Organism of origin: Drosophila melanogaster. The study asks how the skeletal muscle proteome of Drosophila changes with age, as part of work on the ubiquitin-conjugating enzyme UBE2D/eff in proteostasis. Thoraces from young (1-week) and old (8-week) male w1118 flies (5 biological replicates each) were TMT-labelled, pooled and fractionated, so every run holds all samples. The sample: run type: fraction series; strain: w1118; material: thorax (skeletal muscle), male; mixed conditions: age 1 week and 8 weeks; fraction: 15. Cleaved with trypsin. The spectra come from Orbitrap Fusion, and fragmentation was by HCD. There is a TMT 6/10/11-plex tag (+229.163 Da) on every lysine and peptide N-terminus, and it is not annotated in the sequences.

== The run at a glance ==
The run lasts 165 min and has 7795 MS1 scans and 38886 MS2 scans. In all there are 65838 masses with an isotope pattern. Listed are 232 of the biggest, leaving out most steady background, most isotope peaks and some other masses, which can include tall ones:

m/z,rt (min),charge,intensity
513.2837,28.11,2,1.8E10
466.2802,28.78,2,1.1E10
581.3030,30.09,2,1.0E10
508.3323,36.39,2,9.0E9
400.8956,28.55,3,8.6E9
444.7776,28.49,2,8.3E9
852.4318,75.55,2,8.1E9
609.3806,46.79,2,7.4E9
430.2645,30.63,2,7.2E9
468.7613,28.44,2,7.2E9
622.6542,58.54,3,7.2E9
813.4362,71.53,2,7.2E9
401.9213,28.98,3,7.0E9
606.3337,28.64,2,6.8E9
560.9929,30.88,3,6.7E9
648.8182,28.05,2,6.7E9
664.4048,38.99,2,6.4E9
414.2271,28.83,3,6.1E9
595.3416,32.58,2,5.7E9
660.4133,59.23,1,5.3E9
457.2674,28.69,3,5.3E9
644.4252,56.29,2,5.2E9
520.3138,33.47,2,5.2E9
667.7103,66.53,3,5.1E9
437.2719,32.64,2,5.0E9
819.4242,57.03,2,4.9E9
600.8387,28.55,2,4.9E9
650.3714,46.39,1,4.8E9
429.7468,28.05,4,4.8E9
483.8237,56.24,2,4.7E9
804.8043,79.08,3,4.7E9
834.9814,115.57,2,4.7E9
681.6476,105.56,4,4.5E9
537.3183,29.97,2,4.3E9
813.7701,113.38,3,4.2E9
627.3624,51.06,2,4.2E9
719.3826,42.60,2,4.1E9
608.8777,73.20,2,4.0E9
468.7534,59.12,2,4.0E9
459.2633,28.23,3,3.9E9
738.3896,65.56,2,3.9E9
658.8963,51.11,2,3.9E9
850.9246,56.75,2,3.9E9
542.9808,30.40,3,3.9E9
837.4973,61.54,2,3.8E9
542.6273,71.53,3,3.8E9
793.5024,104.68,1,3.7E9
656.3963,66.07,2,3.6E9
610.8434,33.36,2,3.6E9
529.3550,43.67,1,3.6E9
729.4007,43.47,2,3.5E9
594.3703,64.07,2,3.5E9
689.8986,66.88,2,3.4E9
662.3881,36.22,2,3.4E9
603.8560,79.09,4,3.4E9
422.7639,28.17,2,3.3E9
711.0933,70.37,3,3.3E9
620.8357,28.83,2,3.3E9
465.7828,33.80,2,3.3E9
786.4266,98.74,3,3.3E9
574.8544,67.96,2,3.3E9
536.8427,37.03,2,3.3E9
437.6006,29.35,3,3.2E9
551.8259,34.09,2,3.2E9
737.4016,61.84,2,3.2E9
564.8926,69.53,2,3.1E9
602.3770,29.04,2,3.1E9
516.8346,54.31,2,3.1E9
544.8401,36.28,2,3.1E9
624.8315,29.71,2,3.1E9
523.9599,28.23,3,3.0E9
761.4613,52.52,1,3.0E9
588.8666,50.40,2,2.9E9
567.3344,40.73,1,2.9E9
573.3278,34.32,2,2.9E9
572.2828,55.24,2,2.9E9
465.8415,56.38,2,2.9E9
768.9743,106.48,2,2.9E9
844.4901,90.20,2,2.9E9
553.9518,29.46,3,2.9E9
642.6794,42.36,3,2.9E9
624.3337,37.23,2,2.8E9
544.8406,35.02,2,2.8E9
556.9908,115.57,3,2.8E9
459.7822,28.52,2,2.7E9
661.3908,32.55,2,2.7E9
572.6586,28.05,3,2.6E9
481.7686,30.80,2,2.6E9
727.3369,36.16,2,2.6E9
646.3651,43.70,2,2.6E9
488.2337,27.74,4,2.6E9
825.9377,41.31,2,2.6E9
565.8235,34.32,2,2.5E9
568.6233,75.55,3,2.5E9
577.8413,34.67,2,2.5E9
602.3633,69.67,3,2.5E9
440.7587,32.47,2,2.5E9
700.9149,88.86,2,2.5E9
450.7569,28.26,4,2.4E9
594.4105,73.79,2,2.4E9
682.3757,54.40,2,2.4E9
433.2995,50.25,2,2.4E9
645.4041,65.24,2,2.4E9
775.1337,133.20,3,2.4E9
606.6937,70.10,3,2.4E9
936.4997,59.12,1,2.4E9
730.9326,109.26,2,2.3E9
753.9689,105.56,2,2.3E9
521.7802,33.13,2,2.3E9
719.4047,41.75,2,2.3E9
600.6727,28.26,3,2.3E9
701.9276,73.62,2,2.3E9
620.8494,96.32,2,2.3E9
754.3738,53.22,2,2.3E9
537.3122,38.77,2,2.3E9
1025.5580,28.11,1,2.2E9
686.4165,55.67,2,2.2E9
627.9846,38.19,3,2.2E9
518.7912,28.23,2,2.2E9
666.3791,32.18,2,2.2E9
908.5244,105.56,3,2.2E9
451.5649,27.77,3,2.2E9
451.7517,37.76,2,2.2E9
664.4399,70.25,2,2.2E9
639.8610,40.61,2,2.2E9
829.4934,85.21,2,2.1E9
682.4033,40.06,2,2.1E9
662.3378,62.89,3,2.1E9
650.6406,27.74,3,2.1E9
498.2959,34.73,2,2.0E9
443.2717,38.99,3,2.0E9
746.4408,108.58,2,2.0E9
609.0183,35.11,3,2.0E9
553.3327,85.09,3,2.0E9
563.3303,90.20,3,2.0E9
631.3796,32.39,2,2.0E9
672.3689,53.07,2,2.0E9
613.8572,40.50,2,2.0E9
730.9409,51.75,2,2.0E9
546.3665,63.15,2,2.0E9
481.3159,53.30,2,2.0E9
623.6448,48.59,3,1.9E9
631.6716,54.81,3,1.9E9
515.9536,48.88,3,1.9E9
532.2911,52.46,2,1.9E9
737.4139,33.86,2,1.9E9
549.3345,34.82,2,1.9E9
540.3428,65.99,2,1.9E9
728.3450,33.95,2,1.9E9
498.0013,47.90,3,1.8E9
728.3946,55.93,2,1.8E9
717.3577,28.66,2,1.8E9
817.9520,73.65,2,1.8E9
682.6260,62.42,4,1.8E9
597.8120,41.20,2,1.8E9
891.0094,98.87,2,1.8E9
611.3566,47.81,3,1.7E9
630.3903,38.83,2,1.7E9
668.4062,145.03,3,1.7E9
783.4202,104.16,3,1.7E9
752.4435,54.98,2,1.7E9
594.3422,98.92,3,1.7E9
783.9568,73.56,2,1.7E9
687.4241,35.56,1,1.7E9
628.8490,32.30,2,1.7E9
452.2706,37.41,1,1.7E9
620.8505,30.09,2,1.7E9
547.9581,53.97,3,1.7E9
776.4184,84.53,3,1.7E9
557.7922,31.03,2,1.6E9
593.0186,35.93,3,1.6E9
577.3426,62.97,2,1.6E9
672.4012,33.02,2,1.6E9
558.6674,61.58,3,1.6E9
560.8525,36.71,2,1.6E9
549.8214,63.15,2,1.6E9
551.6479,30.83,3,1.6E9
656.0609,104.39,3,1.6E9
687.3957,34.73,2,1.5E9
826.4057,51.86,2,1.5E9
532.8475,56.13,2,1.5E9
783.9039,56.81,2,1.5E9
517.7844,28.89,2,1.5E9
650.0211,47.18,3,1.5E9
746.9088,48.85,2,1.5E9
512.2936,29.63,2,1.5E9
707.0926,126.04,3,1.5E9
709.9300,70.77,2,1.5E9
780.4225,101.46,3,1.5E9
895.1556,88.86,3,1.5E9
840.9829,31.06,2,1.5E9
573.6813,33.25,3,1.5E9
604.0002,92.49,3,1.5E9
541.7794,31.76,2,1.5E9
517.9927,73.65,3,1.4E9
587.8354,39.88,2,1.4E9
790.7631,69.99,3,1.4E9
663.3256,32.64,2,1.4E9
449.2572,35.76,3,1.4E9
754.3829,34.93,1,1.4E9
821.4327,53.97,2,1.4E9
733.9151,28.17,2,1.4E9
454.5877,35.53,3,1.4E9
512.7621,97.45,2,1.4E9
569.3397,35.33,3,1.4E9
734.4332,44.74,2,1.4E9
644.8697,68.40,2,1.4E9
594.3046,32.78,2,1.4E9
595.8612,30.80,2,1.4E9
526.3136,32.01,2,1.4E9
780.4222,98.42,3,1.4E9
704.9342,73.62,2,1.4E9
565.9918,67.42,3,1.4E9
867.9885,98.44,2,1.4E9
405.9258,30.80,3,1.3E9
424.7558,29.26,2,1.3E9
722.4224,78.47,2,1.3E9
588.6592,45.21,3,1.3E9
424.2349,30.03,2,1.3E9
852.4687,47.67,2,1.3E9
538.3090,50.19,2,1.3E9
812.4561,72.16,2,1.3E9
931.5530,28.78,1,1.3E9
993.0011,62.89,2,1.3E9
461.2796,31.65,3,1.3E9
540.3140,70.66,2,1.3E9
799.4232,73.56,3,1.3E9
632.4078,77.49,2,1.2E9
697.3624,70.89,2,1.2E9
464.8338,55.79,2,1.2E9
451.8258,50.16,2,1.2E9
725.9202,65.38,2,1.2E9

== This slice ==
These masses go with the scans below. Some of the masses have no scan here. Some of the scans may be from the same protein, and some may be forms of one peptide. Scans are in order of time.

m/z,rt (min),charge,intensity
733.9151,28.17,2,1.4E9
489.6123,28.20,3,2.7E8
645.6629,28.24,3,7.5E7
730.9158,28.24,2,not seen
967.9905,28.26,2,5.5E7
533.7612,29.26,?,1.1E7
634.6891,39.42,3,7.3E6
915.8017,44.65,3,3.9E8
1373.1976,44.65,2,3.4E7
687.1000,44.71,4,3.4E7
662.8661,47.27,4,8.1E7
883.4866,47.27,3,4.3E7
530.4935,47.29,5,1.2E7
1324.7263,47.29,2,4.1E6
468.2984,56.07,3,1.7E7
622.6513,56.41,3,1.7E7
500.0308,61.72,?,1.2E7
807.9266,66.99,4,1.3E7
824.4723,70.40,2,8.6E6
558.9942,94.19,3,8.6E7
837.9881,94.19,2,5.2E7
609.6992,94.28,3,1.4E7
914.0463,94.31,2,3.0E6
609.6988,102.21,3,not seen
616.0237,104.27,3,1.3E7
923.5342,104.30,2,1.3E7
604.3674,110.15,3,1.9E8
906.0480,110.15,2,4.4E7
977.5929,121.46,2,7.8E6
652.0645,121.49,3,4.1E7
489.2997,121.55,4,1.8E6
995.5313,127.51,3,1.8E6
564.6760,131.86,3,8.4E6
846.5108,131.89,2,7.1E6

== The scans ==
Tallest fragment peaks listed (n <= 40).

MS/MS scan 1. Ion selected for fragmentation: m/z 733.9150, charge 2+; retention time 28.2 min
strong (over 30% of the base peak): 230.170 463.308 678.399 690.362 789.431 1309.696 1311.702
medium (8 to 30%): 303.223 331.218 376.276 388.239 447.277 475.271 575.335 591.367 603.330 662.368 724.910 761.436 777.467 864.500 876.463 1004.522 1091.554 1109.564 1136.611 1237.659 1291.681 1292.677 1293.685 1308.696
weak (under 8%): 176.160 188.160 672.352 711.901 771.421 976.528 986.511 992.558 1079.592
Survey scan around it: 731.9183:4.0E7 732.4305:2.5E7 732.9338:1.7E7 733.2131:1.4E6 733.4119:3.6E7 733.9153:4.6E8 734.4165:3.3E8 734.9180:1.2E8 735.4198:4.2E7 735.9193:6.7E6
Fragment assignments: 376.28: y1 +K; 463.31: y2 +S; 591.37: y3 +Q; 678.40: y4 +S; 777.47: y5 +V; 864.50: y6 +S; 992.56: y7 +Q; 1079.59: y8 +S; 1136.61: y9 +G; 331.22: b1 +T; 388.24: b2 +G; 475.27: b3 +S; 603.33: b4 +Q; 690.36: b5 +S; 789.43: b6 +V; 876.46: b7 +S; 1004.52: b8 +Q; 1091.55: b9 +S; 672.35: b5-H2O; 771.42: b6-H2O; 986.51: b8-H2O; 303.22: a1; 447.28: a3; 575.34: a4; 662.37: a5; 761.44: a6; 976.53: a8; 724.91: p-H2O++; 230.17: tag ion
Interpretation: TGSQSVSQSK
P(correct): 99%
Next best: none

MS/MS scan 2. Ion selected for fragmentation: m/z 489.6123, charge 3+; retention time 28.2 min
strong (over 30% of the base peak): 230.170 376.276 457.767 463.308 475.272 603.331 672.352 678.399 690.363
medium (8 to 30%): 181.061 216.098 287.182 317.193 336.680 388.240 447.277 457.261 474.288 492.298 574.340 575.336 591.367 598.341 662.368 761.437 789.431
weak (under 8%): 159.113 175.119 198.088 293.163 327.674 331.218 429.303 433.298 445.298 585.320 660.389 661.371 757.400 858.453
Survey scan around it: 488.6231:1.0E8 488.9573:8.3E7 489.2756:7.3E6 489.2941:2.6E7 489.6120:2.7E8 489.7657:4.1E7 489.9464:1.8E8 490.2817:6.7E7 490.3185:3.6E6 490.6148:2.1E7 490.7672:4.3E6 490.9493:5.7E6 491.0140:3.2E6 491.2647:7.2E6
Same neutral mass as scan 1, in a different charge state and at about the same time. Shared peaks include that scan's b3, b4, b5, b6, y1, y2, y3 and y4.
Fragment assignments: 376.28: y1 +K; 463.31: y2 +S; 591.37: y3 +Q; 678.40: y4 +S; 331.22: b1 +T; 388.24: b2 +G; 475.27: b3 +S; 603.33: b4 +Q; 690.36: b5 +S; 789.43: b6 +V; 445.30: y2-H2O; 574.34: y3-NH3; 287.18: y3-H2O++; 660.39: y4-H2O; 661.37: y4-NH3; 457.26: b3-H2O; 585.32: b4-H2O; 672.35: b5-H2O; 858.45: b7-H2O; 447.28: a3; 575.34: a4; 662.37: a5; 761.44: a6; 198.09: SQ-H2O internal; 216.10: SQ internal; 230.17: tag ion
Interpretation: TGSQSVSQSK
P(correct): 99%
Next best: none

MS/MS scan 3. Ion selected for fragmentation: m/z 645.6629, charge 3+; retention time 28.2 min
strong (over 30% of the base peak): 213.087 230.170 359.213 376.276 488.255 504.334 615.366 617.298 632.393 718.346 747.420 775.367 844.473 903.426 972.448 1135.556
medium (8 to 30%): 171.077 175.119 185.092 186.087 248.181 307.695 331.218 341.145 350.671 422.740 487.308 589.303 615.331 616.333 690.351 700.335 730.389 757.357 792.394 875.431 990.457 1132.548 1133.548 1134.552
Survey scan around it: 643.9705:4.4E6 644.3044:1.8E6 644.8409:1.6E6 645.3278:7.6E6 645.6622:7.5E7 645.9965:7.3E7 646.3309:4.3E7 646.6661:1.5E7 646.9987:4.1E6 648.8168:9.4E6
Fragment assignments: 376.28: y1 +K; 504.33: y2 +Q; 632.39: y3 +Q; 747.42: y4 +D; 844.47: y5 +P; 422.74: y5++; 359.21: b1 +E; 488.26: b2 +E; 617.30: b3 +E; 718.35: b4 +T; 775.37: b5 +G; 903.43: b6 +Q; 990.46: b7 +S; 487.31: y2-NH3; 615.37: y3-NH3; 730.39: y4-NH3; 700.34: b4-H2O; 757.36: b5-H2O; 972.45: b7-H2O; 331.22: a1; 589.30: a3; 690.35: a4; 875.43: a6; 185.09: PD-CO internal; 186.09: GQ internal; 213.09: PD internal; 341.15: PDQ internal; 230.17: tag ion
Interpretation: EEETGQSTPDQQK
P(correct): 99%
Next best: none

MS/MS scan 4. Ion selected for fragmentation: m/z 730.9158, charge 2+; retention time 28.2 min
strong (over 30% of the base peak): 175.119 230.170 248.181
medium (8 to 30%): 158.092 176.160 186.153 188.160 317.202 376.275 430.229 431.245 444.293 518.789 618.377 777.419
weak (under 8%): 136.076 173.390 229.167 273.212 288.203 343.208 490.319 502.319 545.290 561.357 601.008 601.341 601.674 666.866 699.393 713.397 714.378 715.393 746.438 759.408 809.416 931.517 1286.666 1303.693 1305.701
Fragment assignments: 376.28: y1 +K; 490.32: y3 +GG; 561.36: y4 +A; 618.38: y5 +G; 746.44: y6 +Q; 931.52: y8 +GQ; 317.20: b1 +S; 431.25: b2 +N; 715.39: b5 +VGQ; 502.32: a3; 230.17: tag ion
Interpretation: SNVGQQGAGGK
P(correct): 99%
Next best: none

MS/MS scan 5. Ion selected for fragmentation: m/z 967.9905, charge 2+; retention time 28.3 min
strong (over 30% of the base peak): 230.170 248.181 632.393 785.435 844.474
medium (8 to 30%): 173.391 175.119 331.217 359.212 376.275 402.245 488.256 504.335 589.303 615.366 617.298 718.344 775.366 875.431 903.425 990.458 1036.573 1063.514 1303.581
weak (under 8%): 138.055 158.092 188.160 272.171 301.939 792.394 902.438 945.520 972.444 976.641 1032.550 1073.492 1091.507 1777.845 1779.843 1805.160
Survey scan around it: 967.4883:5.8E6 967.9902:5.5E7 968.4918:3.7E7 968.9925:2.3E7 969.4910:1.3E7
The same neutral mass as scan 3, in a different charge state and at about the same time. Recurring here: scan 3's b4, b5, b6, b7, y1, y2, y3 and y5.
Fragment assignments: 376.28: y1 +K; 504.34: y2 +Q; 632.39: y3 +Q; 844.47: y5 +PD; 945.52: y6 +T; 1032.55: y7 +S; 359.21: b1 +E; 488.26: b2 +E; 617.30: b3 +E; 718.34: b4 +T; 775.37: b5 +G; 903.43: b6 +Q; 990.46: b7 +S; 1091.51: b8 +T; 1303.58: b10 +PD; 615.37: y3-NH3; 972.44: b7-H2O; 1073.49: b8-H2O; 331.22: a1; 589.30: a3; 875.43: a6; 1063.51: a8; 230.17: tag ion
Interpretation: EEETGQSTPDQQK
P(correct): 99%
Next best: none

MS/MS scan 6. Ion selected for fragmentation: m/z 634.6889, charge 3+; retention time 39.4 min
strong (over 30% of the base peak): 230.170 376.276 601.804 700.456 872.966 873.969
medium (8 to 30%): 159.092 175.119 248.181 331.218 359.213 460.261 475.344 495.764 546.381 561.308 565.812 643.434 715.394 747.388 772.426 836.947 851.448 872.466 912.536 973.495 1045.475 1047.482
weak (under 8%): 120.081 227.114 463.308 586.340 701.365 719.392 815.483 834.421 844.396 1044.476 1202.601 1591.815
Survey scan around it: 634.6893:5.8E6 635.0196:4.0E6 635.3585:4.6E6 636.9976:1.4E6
Fragment assignments: 376.28: y1 +K; 475.34: y2 +V; 546.38: y3 +A; 643.43: y4 +P; 700.46: y5 +G; 815.48: y6 +D; 912.54: y7 +P; 772.43: y12++; 359.21: b1 +E; 460.26: b2 +T; 561.31: b3 +T; 747.39: b4 +W; 834.42: b5 +S; 495.76: b6++ +R; 1202.60: b8 +PD; 601.80: b8++; 973.50: b6-NH3; 331.22: a1; 719.39: a4; 159.09: immonium W; 230.17: tag ion
Interpretation: ETTWSRPDGPAVK
P(correct): 99%
Next best: none

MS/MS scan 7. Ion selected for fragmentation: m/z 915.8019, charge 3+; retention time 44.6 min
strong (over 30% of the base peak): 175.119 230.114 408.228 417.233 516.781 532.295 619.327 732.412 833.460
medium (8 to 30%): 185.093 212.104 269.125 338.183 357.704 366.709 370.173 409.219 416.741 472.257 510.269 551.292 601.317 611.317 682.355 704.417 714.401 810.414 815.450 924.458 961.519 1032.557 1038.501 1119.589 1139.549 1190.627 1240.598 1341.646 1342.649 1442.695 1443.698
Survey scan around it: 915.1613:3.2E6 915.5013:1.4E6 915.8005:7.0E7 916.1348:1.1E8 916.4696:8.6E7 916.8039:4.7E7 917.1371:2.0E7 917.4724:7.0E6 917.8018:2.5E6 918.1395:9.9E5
Fragment assignments: 175.12: y1 +R; 338.18: y2 +Y; 409.22: y3 +A; 510.27: y4 +T; 611.32: y5 +T; 682.36: y6 +A; 810.41: y7 +Q; 924.46: y8 +N; 1038.50: y9 +N; 1139.55: y10 +T; 1240.60: y11 +T; 1341.65: y12 +T; 1442.70: y13 +T; 532.30: b3 +SSQ; 619.33: b4 +S; 732.41: b5 +L; 833.46: b6 +T; 961.52: b7 +Q; 1032.56: b8 +A; 1119.59: b9 +S; 1190.63: b10 +A; 601.32: b4-H2O; 714.40: b5-H2O; 815.45: b6-H2O; 704.42: a5; 212.10: TQ-H2O internal; 230.11: TQ internal; 417.23: ITTT internal; 1342.65: y12 iso1; 1443.70: y13 iso1
Interpretation: SSQSLTQASAITTTTNNQATTAYR
P(correct): 99%
Next best: none

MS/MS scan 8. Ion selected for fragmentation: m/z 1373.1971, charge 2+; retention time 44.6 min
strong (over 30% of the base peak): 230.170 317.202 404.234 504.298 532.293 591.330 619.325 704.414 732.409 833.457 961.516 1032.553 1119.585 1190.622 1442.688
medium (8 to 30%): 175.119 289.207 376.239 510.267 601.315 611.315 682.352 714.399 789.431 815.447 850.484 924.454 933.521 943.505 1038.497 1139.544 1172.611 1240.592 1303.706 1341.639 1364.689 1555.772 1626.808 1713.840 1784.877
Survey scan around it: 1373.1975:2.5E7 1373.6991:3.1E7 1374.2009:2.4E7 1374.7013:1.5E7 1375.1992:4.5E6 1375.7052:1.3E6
The same neutral mass as scan 7, at another charge and at about the same time. The peaks in common include that scan's y5, y6, y8, y9, y10, y11, y12 and y13.
Fragment assignments: 175.12: y1 +R; 510.27: y4 +TAY; 611.32: y5 +T; 682.35: y6 +A; 924.45: y8 +NQ; 1038.50: y9 +N; 1139.54: y10 +T; 1240.59: y11 +T; 1341.64: y12 +T; 1442.69: y13 +T; 1555.77: y14 +I; 1626.81: y15 +A; 1713.84: y16 +S; 1784.88: y17 +A; 317.20: b1 +S; 404.23: b2 +S; 532.29: b3 +Q; 619.33: b4 +S; 732.41: b5 +L; 833.46: b6 +T; 961.52: b7 +Q; 1032.55: b8 +A; 1119.59: b9 +S; 1190.62: b10 +A; 1303.71: b11 +I; 601.32: b4-H2O; 714.40: b5-H2O; 815.45: b6-H2O; 943.51: b7-H2O; 1172.61: b10-H2O; 289.21: a1; 376.24: a2; 504.30: a3; 591.33: a4; 704.41: a5; 933.52: a7; 1364.69: p-NH3++; 230.17: tag ion
Interpretation: SSQSLTQASAITTTTNNQATTAYR
P(correct): 99%
Next best: none

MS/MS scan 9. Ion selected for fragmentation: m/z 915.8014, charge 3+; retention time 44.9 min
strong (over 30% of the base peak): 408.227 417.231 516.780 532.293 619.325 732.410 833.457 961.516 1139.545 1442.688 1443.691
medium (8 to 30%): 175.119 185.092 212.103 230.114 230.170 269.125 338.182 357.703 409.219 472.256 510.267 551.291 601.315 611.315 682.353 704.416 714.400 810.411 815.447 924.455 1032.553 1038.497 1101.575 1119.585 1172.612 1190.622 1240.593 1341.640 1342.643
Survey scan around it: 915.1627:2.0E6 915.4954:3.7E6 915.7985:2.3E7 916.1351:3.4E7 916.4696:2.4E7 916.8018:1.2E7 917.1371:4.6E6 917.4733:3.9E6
Same precursor as scan 7 and at about the same time. Recurring here: scan 7's y6, y7, y8, y9, y10, y11, y12 and y13.
Fragment assignments: 175.12: y1 +R; 338.18: y2 +Y; 409.22: y3 +A; 510.27: y4 +T; 611.32: y5 +T; 682.35: y6 +A; 810.41: y7 +Q; 924.46: y8 +N; 1038.50: y9 +N; 1139.55: y10 +T; 1240.59: y11 +T; 1341.64: y12 +T; 1442.69: y13 +T; 532.29: b3 +SSQ; 619.33: b4 +S; 732.41: b5 +L; 833.46: b6 +T; 961.52: b7 +Q; 1032.55: b8 +A; 1119.59: b9 +S; 1190.62: b10 +A; 601.32: b4-H2O; 714.40: b5-H2O; 815.45: b6-H2O; 1101.58: b9-H2O; 1172.61: b10-H2O; 704.42: a5; 212.10: TQ-H2O internal; 230.11: TQ internal; 417.23: ITTT internal; 230.17: tag ion; 1342.64: y12 iso1; 1443.69: y13 iso1
Interpretation: SSQSLTQASAITTTTNNQATTAYR
P(correct): 99%
Next best: none

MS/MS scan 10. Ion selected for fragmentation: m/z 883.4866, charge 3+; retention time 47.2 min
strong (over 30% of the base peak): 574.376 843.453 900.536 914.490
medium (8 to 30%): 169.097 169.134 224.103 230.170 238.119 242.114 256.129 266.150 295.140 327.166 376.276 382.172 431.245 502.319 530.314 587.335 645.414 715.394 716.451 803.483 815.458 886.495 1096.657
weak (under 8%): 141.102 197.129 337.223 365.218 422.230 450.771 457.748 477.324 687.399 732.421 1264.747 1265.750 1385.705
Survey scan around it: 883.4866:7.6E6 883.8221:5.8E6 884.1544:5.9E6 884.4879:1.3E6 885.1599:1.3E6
Fragment assignments: 376.28: y1 +K; 477.32: y2 +T; 574.38: y3 +P; 645.41: y4 +A; 716.45: y5 +A; 803.48: y6 +S; 900.54: y7 +P; 450.77: y7++; 1096.66: y9 +PV; 1264.75: y11 +PA; 431.25: b2 +SN; 530.31: b3 +V; 587.34: b4 +G; 715.39: b5 +Q; 843.45: b6 +Q; 914.49: b7 +A; 502.32: a3; 687.40: a5; 815.46: a6; 886.50: a7; 141.10: AP-CO internal; 169.10: AP internal; 169.13: PV-CO internal; 197.13: PV internal; 224.10: PGS-H2O internal; 238.12: SAP-H2O internal; 242.11: PGS internal; 256.13: SAP internal; 266.15: PAP internal; 327.17: ASAP internal; 365.22: PAPV internal; 230.17: tag ion; 1265.75: y11 iso1
Interpretation: SNVGQQAPGSASAPAPVPSAAPTK
P(correct): 99%
Next best: none

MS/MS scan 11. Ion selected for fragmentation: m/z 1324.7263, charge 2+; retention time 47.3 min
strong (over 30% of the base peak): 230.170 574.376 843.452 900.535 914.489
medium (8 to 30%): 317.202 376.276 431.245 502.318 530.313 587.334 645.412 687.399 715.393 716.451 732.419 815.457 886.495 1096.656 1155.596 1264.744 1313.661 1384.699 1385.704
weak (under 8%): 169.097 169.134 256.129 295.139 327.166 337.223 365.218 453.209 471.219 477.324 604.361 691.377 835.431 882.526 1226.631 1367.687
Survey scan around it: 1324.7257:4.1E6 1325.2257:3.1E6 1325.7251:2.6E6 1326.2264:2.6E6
The same neutral mass as scan 10, in a different charge state and at about the same time. Recurring here: that scan's y1, y2, y3, y4, y5, y7, y9 and y11.
Fragment assignments: 376.28: y1 +K; 477.32: y2 +T; 574.38: y3 +P; 645.41: y4 +A; 716.45: y5 +A; 900.54: y7 +PS; 1096.66: y9 +PV; 1264.74: y11 +PA; 317.20: b1 +S; 431.25: b2 +N; 530.31: b3 +V; 587.33: b4 +G; 715.39: b5 +Q; 843.45: b6 +Q; 914.49: b7 +A; 1155.60: b10 +PGS; 1226.63: b11 +A; 1313.66: b12 +S; 1384.70: b13 +A; 882.53: y7-H2O; 502.32: a3; 687.40: a5; 815.46: a6; 886.50: a7; 169.10: AP internal; 256.13: SAP internal; 327.17: ASAP internal; 365.22: PAPV internal; 471.22: PGSASA internal; 230.17: tag ion; 1385.70: b13 iso1
Interpretation: SNVGQQAPGSASAPAPVPSAAPTK
P(correct): 99%
Next best: none

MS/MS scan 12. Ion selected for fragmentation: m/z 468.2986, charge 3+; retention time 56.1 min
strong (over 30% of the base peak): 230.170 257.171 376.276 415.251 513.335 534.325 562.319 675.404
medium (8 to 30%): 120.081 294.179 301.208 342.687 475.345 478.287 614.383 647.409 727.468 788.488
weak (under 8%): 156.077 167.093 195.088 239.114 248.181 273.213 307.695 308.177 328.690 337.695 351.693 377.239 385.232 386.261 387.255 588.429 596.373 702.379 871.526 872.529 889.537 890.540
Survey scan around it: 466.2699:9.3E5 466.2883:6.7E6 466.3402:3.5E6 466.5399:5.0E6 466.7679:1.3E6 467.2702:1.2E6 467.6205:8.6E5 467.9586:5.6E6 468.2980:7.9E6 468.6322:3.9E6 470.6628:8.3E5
Fragment assignments: 376.28: y1 +K; 475.35: y2 +V; 588.43: y3 +I; 377.24: b1 +F; 478.29: b2 +T; 308.18: b3++ +H; 702.38: b4 +S; 351.69: b4++; 386.26: y5-NH3++; 342.69: b4-H2O++; 120.08: immonium F; 230.17: tag ion
Interpretation: FTHSLIVK
P(correct): 95%
Next best: none
Likely interfering peptide: ANFLLTHK, charge 3, m/z 467.96; its peaks: 415.25: b2; 513.34: y2; 562.32: b3; 614.38: y3; 675.40: b4; 727.47: y4; 788.49: b5; 889.54: b6

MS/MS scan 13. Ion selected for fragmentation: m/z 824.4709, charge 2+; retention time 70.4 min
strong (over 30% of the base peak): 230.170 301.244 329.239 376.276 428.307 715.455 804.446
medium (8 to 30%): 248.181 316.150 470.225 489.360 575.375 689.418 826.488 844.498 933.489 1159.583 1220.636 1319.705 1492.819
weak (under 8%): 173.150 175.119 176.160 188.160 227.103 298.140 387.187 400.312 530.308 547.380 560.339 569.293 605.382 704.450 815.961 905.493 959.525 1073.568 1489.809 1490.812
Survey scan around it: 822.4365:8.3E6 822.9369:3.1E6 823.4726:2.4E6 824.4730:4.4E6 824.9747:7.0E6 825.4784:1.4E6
Fragment assignments: 376.28: y1 +K; 489.36: y2 +I; 715.46: y4 +PE; 844.50: y5 +E; 959.53: y6 +D; 1073.57: y7 +N; 1220.64: y8 +F; 1319.71: y9 +V; 329.24: b1 +V; 428.31: b2 +V; 575.38: b3 +F; 689.42: b4 +N; 804.45: b5 +D; 933.49: b6 +E; 1159.58: b8 +PE; 826.49: y5-H2O; 301.24: a1; 400.31: a2; 547.38: a3; 905.49: a6; 815.96: p-NH3++; 227.10: EP internal; 230.17: tag ion
Interpretation: VVFNDEPEIK
P(correct): 99%
Next best: none

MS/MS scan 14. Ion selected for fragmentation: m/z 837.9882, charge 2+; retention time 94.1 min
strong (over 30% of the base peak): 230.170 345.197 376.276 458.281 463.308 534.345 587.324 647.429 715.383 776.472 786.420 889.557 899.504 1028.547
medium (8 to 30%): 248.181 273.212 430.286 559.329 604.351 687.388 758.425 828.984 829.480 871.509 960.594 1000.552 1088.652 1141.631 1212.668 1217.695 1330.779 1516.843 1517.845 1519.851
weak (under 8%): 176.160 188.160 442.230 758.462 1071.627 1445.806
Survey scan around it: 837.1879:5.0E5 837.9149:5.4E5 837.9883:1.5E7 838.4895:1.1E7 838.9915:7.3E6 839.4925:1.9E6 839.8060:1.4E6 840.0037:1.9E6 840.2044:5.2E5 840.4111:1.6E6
Fragment assignments: 376.28: y1 +K; 463.31: y2 +S; 534.35: y3 +A; 647.43: y4 +I; 776.47: y5 +E; 889.56: y6 +L; 960.59: y7 +A; 1088.65: y8 +Q; 1217.70: y9 +E; 1330.78: y10 +L; 345.20: b1 +D; 458.28: b2 +L; 587.32: b3 +E; 715.38: b4 +Q; 786.42: b5 +A; 899.50: b6 +L; 1028.55: b7 +E; 1141.63: b8 +I; 1212.67: b9 +A; 758.46: y5-H2O; 1071.63: y8-NH3; 430.29: a2; 559.33: a3; 687.39: a4; 758.43: a5; 871.51: a6; 1000.55: a7; 828.98: p-H2O++; 829.48: p-NH3++; 442.23: LEQA internal; 230.17: tag ion
Interpretation: DLEQALEIASK
P(correct): 99%
Next best: none

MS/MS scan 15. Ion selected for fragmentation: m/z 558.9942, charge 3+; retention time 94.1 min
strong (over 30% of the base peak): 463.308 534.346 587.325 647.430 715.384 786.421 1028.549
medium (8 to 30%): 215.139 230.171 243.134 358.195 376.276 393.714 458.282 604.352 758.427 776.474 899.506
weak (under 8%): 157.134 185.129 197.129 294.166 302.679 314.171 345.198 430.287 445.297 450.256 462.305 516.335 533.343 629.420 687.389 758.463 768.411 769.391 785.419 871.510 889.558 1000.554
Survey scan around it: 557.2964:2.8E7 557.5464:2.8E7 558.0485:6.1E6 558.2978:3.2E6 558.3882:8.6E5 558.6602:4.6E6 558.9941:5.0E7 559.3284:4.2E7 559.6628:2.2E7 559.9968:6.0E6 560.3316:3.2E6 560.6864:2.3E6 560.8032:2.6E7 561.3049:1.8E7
The same neutral mass as scan 14, in a different charge state and at about the same time. Shared peaks include that scan's b6, b7, y1, y2, y3, y4, y5 and y6.
Fragment assignments: 376.28: y1 +K; 463.31: y2 +S; 534.35: y3 +A; 647.43: y4 +I; 776.47: y5 +E; 889.56: y6 +L; 345.20: b1 +D; 458.28: b2 +L; 587.33: b3 +E; 715.38: b4 +Q; 786.42: b5 +A; 899.51: b6 +L; 1028.55: b7 +E; 445.30: y2-H2O; 516.34: y3-H2O; 629.42: y4-H2O; 758.46: y5-H2O; 768.41: b5-H2O; 769.39: b5-NH3; 430.29: a2; 687.39: a4; 758.43: a5; 871.51: a6; 1000.55: a7; 157.13: AL-CO internal; 185.13: AL internal; 215.14: LE-CO internal; 243.13: LE internal; 314.17: ALE internal; 230.17: tag ion
Interpretation: DLEQALEIASK
P(correct): 99%
Next best: none

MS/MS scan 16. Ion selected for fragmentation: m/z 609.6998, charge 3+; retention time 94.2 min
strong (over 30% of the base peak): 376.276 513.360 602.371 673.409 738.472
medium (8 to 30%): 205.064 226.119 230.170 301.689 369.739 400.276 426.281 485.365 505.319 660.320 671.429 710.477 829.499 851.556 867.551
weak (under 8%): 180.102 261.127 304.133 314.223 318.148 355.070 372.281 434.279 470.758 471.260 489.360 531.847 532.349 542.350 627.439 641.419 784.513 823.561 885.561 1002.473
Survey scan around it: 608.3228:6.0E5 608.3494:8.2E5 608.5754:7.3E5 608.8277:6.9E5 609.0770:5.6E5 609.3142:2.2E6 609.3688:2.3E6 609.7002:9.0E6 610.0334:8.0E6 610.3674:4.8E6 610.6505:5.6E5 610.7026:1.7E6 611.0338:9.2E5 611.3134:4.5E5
Fragment assignments: 376.28: y1 +K; 505.32: y2 +E; 602.37: y3 +P; 301.69: y3++; 673.41: y4 +A; 829.50: y6 +GV; 400.28: b2 +GL; 513.36: b3 +L; 738.47: b5 +PQ; 851.56: b6 +L; 372.28: a2; 485.37: a3; 710.48: a5; 823.56: a6; 205.06: M[+15.9949]G internal; 226.12: PQ internal; 261.13: LM[+15.9949] internal; 304.13: M[+15.9949]GV internal; 318.15: LM[+15.9949]G internal; 230.17: tag ion
Interpretation: GLLPQLM[+15.9949]GVAPEK
P(correct): 99%
Next best: none

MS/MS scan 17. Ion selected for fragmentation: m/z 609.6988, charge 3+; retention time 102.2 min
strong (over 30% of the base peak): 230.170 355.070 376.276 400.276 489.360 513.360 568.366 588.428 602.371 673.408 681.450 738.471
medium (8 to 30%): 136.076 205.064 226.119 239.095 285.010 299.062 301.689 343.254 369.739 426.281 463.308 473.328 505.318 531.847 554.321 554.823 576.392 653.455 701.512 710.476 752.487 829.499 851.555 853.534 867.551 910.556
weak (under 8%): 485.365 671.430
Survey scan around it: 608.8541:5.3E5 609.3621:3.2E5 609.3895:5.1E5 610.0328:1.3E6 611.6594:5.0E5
The same precursor as scan 16, but 8 min later. The peaks in common include scan 16's b5, b6, y1, y2, y3, y3++, y4 and y6.
Fragment assignments: 376.28: y1 +K; 505.32: y2 +E; 602.37: y3 +P; 301.69: y3++; 673.41: y4 +A; 829.50: y6 +GV; 400.28: b2 +GL; 513.36: b3 +L; 738.47: b5 +PQ; 851.56: b6 +L; 485.37: a3; 710.48: a5; 205.06: M[+15.9949]G internal; 226.12: PQ internal; 230.17: tag ion
Interpretation: GLLPQLM[+15.9949]GVAPEK
P(correct): 98%
Next best: none

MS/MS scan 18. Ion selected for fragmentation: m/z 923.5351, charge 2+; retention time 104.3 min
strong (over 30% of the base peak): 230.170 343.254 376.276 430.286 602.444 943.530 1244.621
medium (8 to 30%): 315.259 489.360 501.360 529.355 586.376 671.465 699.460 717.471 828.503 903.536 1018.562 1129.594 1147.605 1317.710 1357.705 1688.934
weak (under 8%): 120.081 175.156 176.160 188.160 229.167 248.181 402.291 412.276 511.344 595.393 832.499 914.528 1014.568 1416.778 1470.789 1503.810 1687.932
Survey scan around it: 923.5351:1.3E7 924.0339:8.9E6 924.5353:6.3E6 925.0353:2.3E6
Fragment assignments: 376.28: y1 +K; 489.36: y2 +I; 602.44: y3 +L; 717.47: y4 +D; 832.50: y5 +D; 903.54: y6 +A; 1018.56: y7 +D; 1147.61: y8 +E; 1317.71: y10 +GL; 1416.78: y11 +V; 1503.81: y12 +S; 343.25: b1 +L; 430.29: b2 +S; 529.36: b3 +V; 586.38: b4 +G; 699.46: b5 +L; 828.50: b6 +E; 943.53: b7 +D; 1014.57: b8 +A; 1129.59: b9 +D; 1244.62: b10 +D; 1357.71: b11 +L; 1470.79: b12 +I; 412.28: b2-H2O; 511.34: b3-H2O; 315.26: a1; 402.29: a2; 501.36: a3; 671.47: a5; 914.53: p-H2O++; 230.17: tag ion
Interpretation: LSVGLEDADDLIK
P(correct): 99%
Next best: none

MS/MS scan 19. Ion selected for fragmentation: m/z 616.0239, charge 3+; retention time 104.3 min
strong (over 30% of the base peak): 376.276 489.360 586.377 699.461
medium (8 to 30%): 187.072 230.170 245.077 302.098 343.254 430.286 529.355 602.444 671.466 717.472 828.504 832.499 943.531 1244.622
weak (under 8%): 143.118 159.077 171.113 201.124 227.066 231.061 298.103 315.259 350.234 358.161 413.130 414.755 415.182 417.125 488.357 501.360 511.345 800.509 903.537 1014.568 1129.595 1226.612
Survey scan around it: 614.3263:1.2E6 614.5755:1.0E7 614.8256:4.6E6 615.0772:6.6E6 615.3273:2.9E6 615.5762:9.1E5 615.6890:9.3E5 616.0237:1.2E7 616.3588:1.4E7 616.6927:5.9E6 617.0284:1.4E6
Same neutral mass as scan 18, at another charge and at about the same time. Recurring here: scan 18's b9, b10, y1, y2, y3, y4, y5 and y6.
Fragment assignments: 376.28: y1 +K; 489.36: y2 +I; 602.44: y3 +L; 717.47: y4 +D; 832.50: y5 +D; 903.54: y6 +A; 343.25: b1 +L; 430.29: b2 +S; 529.36: b3 +V; 586.38: b4 +G; 699.46: b5 +L; 828.50: b6 +E; 943.53: b7 +D; 1014.57: b8 +A; 1129.60: b9 +D; 1244.62: b10 +D; 350.23: y4-H2O++; 511.35: b3-H2O; 1226.61: b10-H2O; 315.26: a1; 501.36: a3; 671.47: a5; 800.51: a6; 143.12: GL-CO internal; 159.08: DA-CO internal; 171.11: GL internal; 187.07: DA internal; 227.07: ED-H2O internal; 231.06: DD internal; 245.08: ED internal; 302.10: DAD internal; 358.16: LED internal; 415.18: GLED internal; 417.13: DADD internal; 230.17: tag ion
Interpretation: LSVGLEDADDLIK
P(correct): 99%
Next best: none

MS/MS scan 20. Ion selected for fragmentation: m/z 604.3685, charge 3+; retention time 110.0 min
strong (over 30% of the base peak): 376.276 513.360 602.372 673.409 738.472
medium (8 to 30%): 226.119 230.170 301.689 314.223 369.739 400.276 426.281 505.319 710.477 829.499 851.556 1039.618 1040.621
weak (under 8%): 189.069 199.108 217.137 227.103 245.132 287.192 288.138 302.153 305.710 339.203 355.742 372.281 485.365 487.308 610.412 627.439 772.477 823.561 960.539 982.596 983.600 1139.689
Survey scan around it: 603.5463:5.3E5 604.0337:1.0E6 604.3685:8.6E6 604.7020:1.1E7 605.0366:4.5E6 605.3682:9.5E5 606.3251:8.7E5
Compared with scan 17, this peptide measures about 15.99 Da lighter. Recurring here: that scan's b5, b6, y1, y2, y3, y3++, y4 and y6.
Fragment assignments: 376.28: y1 +K; 505.32: y2 +E; 602.37: y3 +P; 301.69: y3++; 673.41: y4 +A; 772.48: y5 +V; 829.50: y6 +G; 960.54: y7 +M; 287.19: b1 +G; 400.28: b2 +L; 513.36: b3 +L; 610.41: b4 +P; 738.47: b5 +Q; 851.56: b6 +L; 982.60: b7 +M; 1039.62: b8 +G; 487.31: y2-H2O; 372.28: a2; 485.37: a3; 710.48: a5; 823.56: a6; 189.07: MG internal; 199.11: PE-CO internal; 217.14: LM-CO internal; 226.12: PQ internal; 227.10: PE internal; 245.13: LM internal; 288.14: MGV internal; 302.15: LMG internal; 339.20: LPQ internal; 230.17: tag ion; 983.60: b7 iso1; 1040.62: b8 iso1
Interpretation: GLLPQLMGVAPEK
P(correct): 99%
Next best: none

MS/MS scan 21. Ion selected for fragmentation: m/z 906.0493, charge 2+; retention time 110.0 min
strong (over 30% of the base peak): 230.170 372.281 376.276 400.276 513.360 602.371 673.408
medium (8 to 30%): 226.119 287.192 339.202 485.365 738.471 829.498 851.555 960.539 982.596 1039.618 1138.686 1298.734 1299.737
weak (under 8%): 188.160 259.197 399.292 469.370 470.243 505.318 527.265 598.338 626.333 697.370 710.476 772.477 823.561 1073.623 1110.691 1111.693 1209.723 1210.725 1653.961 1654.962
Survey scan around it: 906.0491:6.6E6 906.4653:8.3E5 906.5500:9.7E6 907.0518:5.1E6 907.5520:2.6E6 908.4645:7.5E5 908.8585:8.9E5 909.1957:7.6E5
The same neutral mass as scan 20, at another charge and at about the same time. Shared peaks include scan 20's b8, y1, y2, y3, y4, y5, y6 and y7.
Fragment assignments: 376.28: y1 +K; 505.32: y2 +E; 602.37: y3 +P; 673.41: y4 +A; 772.48: y5 +V; 829.50: y6 +G; 960.54: y7 +M; 1073.62: y8 +L; 1298.73: y10 +PQ; 287.19: b1 +G; 400.28: b2 +L; 513.36: b3 +L; 738.47: b5 +PQ; 851.56: b6 +L; 982.60: b7 +M; 1039.62: b8 +G; 1138.69: b9 +V; 1209.72: b10 +A; 259.20: a1; 372.28: a2; 485.37: a3; 710.48: a5; 823.56: a6; 1110.69: a9; 226.12: PQ internal; 339.20: LPQ internal; 470.24: PQLM internal; 527.27: PQLMG internal; 626.33: PQLMGV internal; 230.17: tag ion; 1111.69: a9 iso1; 1210.73: b10 iso1; 1299.74: y10 iso1
Interpretation: GLLPQLMGVAPEK
P(correct): 99%
Next best: none

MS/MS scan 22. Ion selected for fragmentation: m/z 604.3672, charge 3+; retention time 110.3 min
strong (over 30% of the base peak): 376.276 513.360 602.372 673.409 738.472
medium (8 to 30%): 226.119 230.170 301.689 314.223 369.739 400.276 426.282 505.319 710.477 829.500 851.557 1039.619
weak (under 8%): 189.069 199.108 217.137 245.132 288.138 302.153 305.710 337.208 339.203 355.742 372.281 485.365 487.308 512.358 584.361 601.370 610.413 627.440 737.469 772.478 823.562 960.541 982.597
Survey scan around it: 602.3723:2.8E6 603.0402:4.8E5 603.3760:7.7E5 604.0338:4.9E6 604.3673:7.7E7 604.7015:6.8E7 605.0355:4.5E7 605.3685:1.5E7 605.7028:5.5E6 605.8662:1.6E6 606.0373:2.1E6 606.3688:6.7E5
The same precursor as scan 20 and at about the same time. Recurring here: scan 20's y1, y2, y3, y3++, y4, y5, y6 and y7.
Fragment assignments: 376.28: y1 +K; 505.32: y2 +E; 602.37: y3 +P; 301.69: y3++; 673.41: y4 +A; 337.21: y4++; 772.48: y5 +V; 829.50: y6 +G; 960.54: y7 +M; 400.28: b2 +GL; 513.36: b3 +L; 610.41: b4 +P; 738.47: b5 +Q; 851.56: b6 +L; 982.60: b7 +M; 1039.62: b8 +G; 487.31: y2-H2O; 584.36: y3-H2O; 372.28: a2; 485.37: a3; 710.48: a5; 823.56: a6; 189.07: MG internal; 217.14: LM-CO internal; 226.12: PQ internal; 245.13: LM internal; 288.14: MGV internal; 302.15: LMG internal; 339.20: LPQ internal; 230.17: tag ion
Interpretation: GLLPQLMGVAPEK
P(correct): 99%
Next best: none

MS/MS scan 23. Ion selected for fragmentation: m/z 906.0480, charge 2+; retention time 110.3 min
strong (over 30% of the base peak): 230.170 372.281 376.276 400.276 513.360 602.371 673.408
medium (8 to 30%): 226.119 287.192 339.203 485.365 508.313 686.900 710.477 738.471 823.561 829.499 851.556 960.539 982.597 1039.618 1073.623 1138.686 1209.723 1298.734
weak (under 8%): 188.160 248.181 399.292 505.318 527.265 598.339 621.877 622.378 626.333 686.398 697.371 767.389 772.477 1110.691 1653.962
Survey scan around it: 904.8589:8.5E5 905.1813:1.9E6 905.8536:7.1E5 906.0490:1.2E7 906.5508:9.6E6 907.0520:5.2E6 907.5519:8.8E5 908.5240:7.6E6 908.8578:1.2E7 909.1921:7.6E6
The same neutral mass as scan 22, in a different charge state and at about the same time. Shared peaks include scan 22's b8, y1, y2, y3, y4, y5, y6 and y7.
Fragment assignments: 376.28: y1 +K; 505.32: y2 +E; 602.37: y3 +P; 673.41: y4 +A; 772.48: y5 +V; 829.50: y6 +G; 960.54: y7 +M; 1073.62: y8 +L; 1298.73: y10 +PQ; 287.19: b1 +G; 400.28: b2 +L; 513.36: b3 +L; 738.47: b5 +PQ; 851.56: b6 +L; 982.60: b7 +M; 1039.62: b8 +G; 1138.69: b9 +V; 1209.72: b10 +A; 372.28: a2; 485.37: a3; 710.48: a5; 823.56: a6; 1110.69: a9; 226.12: PQ internal; 339.20: LPQ internal; 527.27: PQLMG internal; 626.33: PQLMGV internal; 230.17: tag ion
Interpretation: GLLPQLMGVAPEK
P(correct): 99%
Next best: none

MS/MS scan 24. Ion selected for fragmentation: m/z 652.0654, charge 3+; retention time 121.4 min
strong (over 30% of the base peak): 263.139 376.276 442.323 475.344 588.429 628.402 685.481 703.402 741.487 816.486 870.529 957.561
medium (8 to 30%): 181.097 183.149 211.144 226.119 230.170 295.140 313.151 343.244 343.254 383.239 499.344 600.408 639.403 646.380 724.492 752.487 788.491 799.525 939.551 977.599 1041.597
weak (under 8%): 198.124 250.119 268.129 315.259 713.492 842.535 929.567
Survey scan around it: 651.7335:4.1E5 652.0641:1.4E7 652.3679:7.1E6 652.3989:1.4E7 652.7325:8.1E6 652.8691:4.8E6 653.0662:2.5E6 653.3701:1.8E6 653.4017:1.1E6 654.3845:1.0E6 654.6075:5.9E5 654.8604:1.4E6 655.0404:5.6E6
Fragment assignments: 376.28: y1 +K; 475.34: y2 +V; 588.43: y3 +L; 685.48: y4 +P; 343.24: y4++; 799.53: y5 +N; 343.25: b1 +L; 442.32: b2 +V; 628.40: b3 +W; 741.49: b4 +I; 870.53: b5 +E; 957.56: b6 +S; 939.55: b6-H2O; 315.26: a1; 600.41: a3; 713.49: a4; 842.54: a5; 929.57: a6; 977.60: p++; 183.15: PL-CO internal; 211.14: PL internal; 295.14: PTN-H2O internal; 313.15: PTN internal; 230.17: tag ion
Interpretation: LVWIESPTNPLVK
P(correct): 99%
Next best: none

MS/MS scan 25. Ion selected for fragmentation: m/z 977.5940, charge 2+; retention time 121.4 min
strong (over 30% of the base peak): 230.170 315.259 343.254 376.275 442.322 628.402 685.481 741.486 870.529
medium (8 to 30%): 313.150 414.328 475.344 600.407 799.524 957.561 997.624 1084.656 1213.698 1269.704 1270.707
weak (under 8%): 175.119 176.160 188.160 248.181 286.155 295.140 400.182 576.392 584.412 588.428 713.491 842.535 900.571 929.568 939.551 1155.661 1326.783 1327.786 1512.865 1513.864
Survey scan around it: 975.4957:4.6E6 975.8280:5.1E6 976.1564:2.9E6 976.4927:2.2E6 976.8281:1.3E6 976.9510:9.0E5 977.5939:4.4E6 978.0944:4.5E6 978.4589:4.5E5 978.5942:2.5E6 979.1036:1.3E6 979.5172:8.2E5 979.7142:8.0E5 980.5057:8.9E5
The same neutral mass as scan 24, in a different charge state and at about the same time. Recurring here: that scan's b4, b5, b6, y1, y2, y3, y4 and y5.
Fragment assignments: 376.28: y1 +K; 475.34: y2 +V; 588.43: y3 +L; 685.48: y4 +P; 799.52: y5 +N; 900.57: y6 +T; 997.62: y7 +P; 1084.66: y8 +S; 1213.70: y9 +E; 1326.78: y10 +I; 1512.87: y11 +W; 343.25: b1 +L; 442.32: b2 +V; 628.40: b3 +W; 741.49: b4 +I; 870.53: b5 +E; 957.56: b6 +S; 1155.66: b8 +PT; 1269.70: b9 +N; 939.55: b6-H2O; 315.26: a1; 414.33: a2; 600.41: a3; 713.49: a4; 842.54: a5; 929.57: a6; 286.16: VW internal; 295.14: PTN-H2O internal; 313.15: PTN internal; 400.18: SPTN internal; 230.17: tag ion; 1270.71: b9 iso1; 1327.79: y10 iso1; 1513.86: y11 iso1
Interpretation: LVWIESPTNPLVK
P(correct): 99%
Next best: none

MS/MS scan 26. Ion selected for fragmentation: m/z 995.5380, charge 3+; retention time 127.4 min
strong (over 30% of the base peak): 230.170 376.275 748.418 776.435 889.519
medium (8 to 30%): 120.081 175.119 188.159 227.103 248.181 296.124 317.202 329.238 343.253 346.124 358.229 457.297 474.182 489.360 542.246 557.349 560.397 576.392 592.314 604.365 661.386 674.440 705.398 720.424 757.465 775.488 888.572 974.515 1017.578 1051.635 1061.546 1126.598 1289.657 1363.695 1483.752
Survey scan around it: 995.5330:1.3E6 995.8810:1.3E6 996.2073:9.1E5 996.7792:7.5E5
Fragment assignments: 376.28: y1 +K; 489.36: y2 +L; 560.40: y3 +A; 674.44: y4 +N; 775.49: y5 +T; 888.57: y6 +L; 1051.64: y7 +Y; 317.20: b1 +S; 592.31: b4 +STS; 705.40: b5 +I; 776.44: b6 +A; 889.52: b7 +I; 1017.58: b8 +Q; 346.12: TED internal; 474.18: QTED internal; 230.17: tag ion
Interpretation: SSTSIAIQTEDITDELYLTNALK
P(correct): 99%
Next best: none

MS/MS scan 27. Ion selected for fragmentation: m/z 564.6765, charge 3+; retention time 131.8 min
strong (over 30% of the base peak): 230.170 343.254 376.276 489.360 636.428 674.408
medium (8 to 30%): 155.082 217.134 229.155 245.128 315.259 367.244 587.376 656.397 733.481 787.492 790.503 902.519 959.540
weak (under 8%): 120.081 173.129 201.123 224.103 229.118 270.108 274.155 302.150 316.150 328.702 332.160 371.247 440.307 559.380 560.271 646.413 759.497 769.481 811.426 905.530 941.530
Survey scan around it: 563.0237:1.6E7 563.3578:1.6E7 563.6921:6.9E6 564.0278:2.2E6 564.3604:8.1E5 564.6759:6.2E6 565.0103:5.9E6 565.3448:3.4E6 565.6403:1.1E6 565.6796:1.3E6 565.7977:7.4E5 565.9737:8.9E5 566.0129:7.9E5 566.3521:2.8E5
Fragment assignments: 376.28: y1 +K; 489.36: y2 +I; 636.43: y3 +F; 733.48: y4 +P; 367.24: y4++; 790.50: y5 +G; 905.53: y6 +D; 343.25: b1 +I; 440.31: b2 +P; 587.38: b3 +F; 674.41: b4 +S; 787.49: b5 +L; 902.52: b6 +D; 959.54: b7 +G; 656.40: b4-H2O; 769.48: b5-H2O; 941.53: b7-H2O; 315.26: a1; 559.38: a3; 646.41: a4; 759.50: a5; 155.08: GP internal; 173.13: SL-CO internal; 201.12: SL internal; 217.13: PF-CO internal; 229.12: LD internal; 245.13: PF internal; 270.11: DGP internal; 302.15: GPF internal; 316.15: SLD internal; 332.16: PFS internal; 560.27: PFSLD internal; 120.08: immonium F; 230.17: tag ion
Interpretation: IPFSLDGPFIK
P(correct): 99%
Next best: none

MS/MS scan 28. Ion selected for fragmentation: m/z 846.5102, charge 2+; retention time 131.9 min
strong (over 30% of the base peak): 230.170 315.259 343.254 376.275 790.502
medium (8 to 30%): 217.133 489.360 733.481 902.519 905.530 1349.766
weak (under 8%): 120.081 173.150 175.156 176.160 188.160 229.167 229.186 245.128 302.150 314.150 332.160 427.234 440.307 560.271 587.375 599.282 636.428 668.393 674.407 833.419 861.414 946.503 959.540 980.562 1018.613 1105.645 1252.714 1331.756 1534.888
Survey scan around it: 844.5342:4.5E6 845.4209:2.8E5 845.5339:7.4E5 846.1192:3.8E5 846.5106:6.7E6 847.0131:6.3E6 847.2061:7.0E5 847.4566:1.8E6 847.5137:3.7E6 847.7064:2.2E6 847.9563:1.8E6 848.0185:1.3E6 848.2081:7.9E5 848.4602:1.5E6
Same neutral mass as scan 27, at another charge and at about the same time. Recurring here: scan 27's b6, b7, y1, y2, y3, y4, y5 and y6.
Fragment assignments: 376.28: y1 +K; 489.36: y2 +I; 636.43: y3 +F; 733.48: y4 +P; 790.50: y5 +G; 905.53: y6 +D; 1018.61: y7 +L; 1105.65: y8 +S; 1252.71: y9 +F; 1349.77: y10 +P; 343.25: b1 +I; 440.31: b2 +P; 587.38: b3 +F; 674.41: b4 +S; 902.52: b6 +LD; 959.54: b7 +G; 1331.76: y10-H2O; 315.26: a1; 217.13: PF-CO internal; 245.13: PF internal; 302.15: GPF internal; 314.15: PFS-H2O internal; 332.16: PFS internal; 560.27: PFSLD internal; 120.08: immonium F; 230.17: tag ion
Interpretation: IPFSLDGPFIK
P(correct): 99%
Next best: none

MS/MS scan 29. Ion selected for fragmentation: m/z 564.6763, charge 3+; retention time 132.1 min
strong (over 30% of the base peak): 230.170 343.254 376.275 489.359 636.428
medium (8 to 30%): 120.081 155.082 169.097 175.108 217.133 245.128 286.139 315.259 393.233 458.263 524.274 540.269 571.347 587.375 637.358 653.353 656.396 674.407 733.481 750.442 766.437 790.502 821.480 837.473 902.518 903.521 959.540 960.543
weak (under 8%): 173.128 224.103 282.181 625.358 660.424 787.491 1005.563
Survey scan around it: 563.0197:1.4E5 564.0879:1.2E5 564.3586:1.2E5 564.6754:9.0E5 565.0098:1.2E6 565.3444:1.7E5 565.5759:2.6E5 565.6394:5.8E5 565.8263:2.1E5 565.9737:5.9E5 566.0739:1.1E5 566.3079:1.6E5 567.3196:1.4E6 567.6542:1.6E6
Same precursor as scan 27 and at about the same time. Recurring here: scan 27's b5, b6, b7, y1, y2, y3, y4 and y5.
Fragment assignments: 376.28: y1 +K; 489.36: y2 +I; 636.43: y3 +F; 733.48: y4 +P; 790.50: y5 +G; 343.25: b1 +I; 587.38: b3 +PF; 674.41: b4 +S; 787.49: b5 +L; 902.52: b6 +D; 959.54: b7 +G; 656.40: b4-H2O; 315.26: a1; 155.08: GP internal; 217.13: PF-CO internal; 245.13: PF internal; 286.14: LDG internal; 120.08: immonium F; 230.17: tag ion; 903.52: b6 iso1
Interpretation: IPFSLDGPFIK
P(correct): 99%
Next best: none

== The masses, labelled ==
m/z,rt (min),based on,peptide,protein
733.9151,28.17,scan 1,TGSQSVSQSK,Zasp52
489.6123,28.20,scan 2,TGSQSVSQSK,Zasp52
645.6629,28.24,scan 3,EEETGQSTPDQQK,a variant or close relative of Zasp52
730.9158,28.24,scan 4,SNVGQQGAGGK,a variant or close relative of Zasp52
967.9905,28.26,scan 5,EEETGQSTPDQQK,a variant or close relative of Zasp52
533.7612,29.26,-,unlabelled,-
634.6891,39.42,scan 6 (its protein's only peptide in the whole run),ETTWSRPDGPAVK,"Uncharacterized protein, isoform C (A0A0B4KFB8) (rests on one peptide)"
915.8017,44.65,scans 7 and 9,SSQSLTQASAITTTTNNQATTAYR,Zasp52
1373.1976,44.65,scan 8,SSQSLTQASAITTTTNNQATTAYR,Zasp52
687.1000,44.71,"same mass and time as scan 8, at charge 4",SSQSLTQASAITTTTNNQATTAYR,Zasp52
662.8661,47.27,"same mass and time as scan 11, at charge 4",SNVGQQAPGSASAPAPVPSAAPTK,a variant or close relative of Zasp52
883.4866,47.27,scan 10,SNVGQQAPGSASAPAPVPSAAPTK,a variant or close relative of Zasp52
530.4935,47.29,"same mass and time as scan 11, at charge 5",SNVGQQAPGSASAPAPVPSAAPTK,a variant or close relative of Zasp52
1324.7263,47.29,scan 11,SNVGQQAPGSASAPAPVPSAAPTK,a variant or close relative of Zasp52
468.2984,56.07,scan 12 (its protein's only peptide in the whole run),FTHSLIVK,hyd (rests on one peptide)
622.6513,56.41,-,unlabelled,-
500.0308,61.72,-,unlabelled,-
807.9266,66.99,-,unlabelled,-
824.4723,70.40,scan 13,VVFNDEPEIK,Zasp52
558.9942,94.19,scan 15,DLEQALEIASK,Cth
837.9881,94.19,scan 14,DLEQALEIASK,Cth
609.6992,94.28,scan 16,GLLPQLM[+15.9949]GVAPEK,Aralar
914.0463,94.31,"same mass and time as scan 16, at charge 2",GLLPQLM[+15.9949]GVAPEK,Aralar
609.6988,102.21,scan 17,GLLPQLM[+15.9949]GVAPEK,Aralar
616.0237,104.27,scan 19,LSVGLEDADDLIK,Cth
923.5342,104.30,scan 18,LSVGLEDADDLIK,Cth
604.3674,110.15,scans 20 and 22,GLLPQLMGVAPEK,Aralar
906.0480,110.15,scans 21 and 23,GLLPQLMGVAPEK,Aralar
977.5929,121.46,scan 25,LVWIESPTNPLVK,Cth
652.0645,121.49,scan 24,LVWIESPTNPLVK,Cth
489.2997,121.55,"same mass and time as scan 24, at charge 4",LVWIESPTNPLVK,Cth
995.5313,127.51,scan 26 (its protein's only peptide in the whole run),SSTSIAIQTEDITDELYLTNALK,AT01712p (Q6NMT8) (rests on one peptide)
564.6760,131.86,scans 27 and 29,IPFSLDGPFIK,Aralar
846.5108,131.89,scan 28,IPFSLDGPFIK,Aralar

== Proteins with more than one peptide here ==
- Scans 1, 2, 3, 4, 5, 7, 8, 9, 10, 11 and 13: 6 peptides of PDZ and LIM domain protein Zasp (Zasp52, A1ZA47) or of its close relatives.
- Scans 14, 15, 18, 19, 24 and 25: 3 peptides of cystathionine gamma-lyase (Cth, O97121). These scans cover residues 145-157 and 369-392 of its 393 residues.
- Scans 16, 17, 20, 21, 22, 23, 27, 28 and 29: 2 peptides of Electrogenic aspartate/glutamate antiporter Aralar, mitochondrial (Aralar, Q9VA73). These scans cover residues 143-153 and 406-418 of its 695 residues.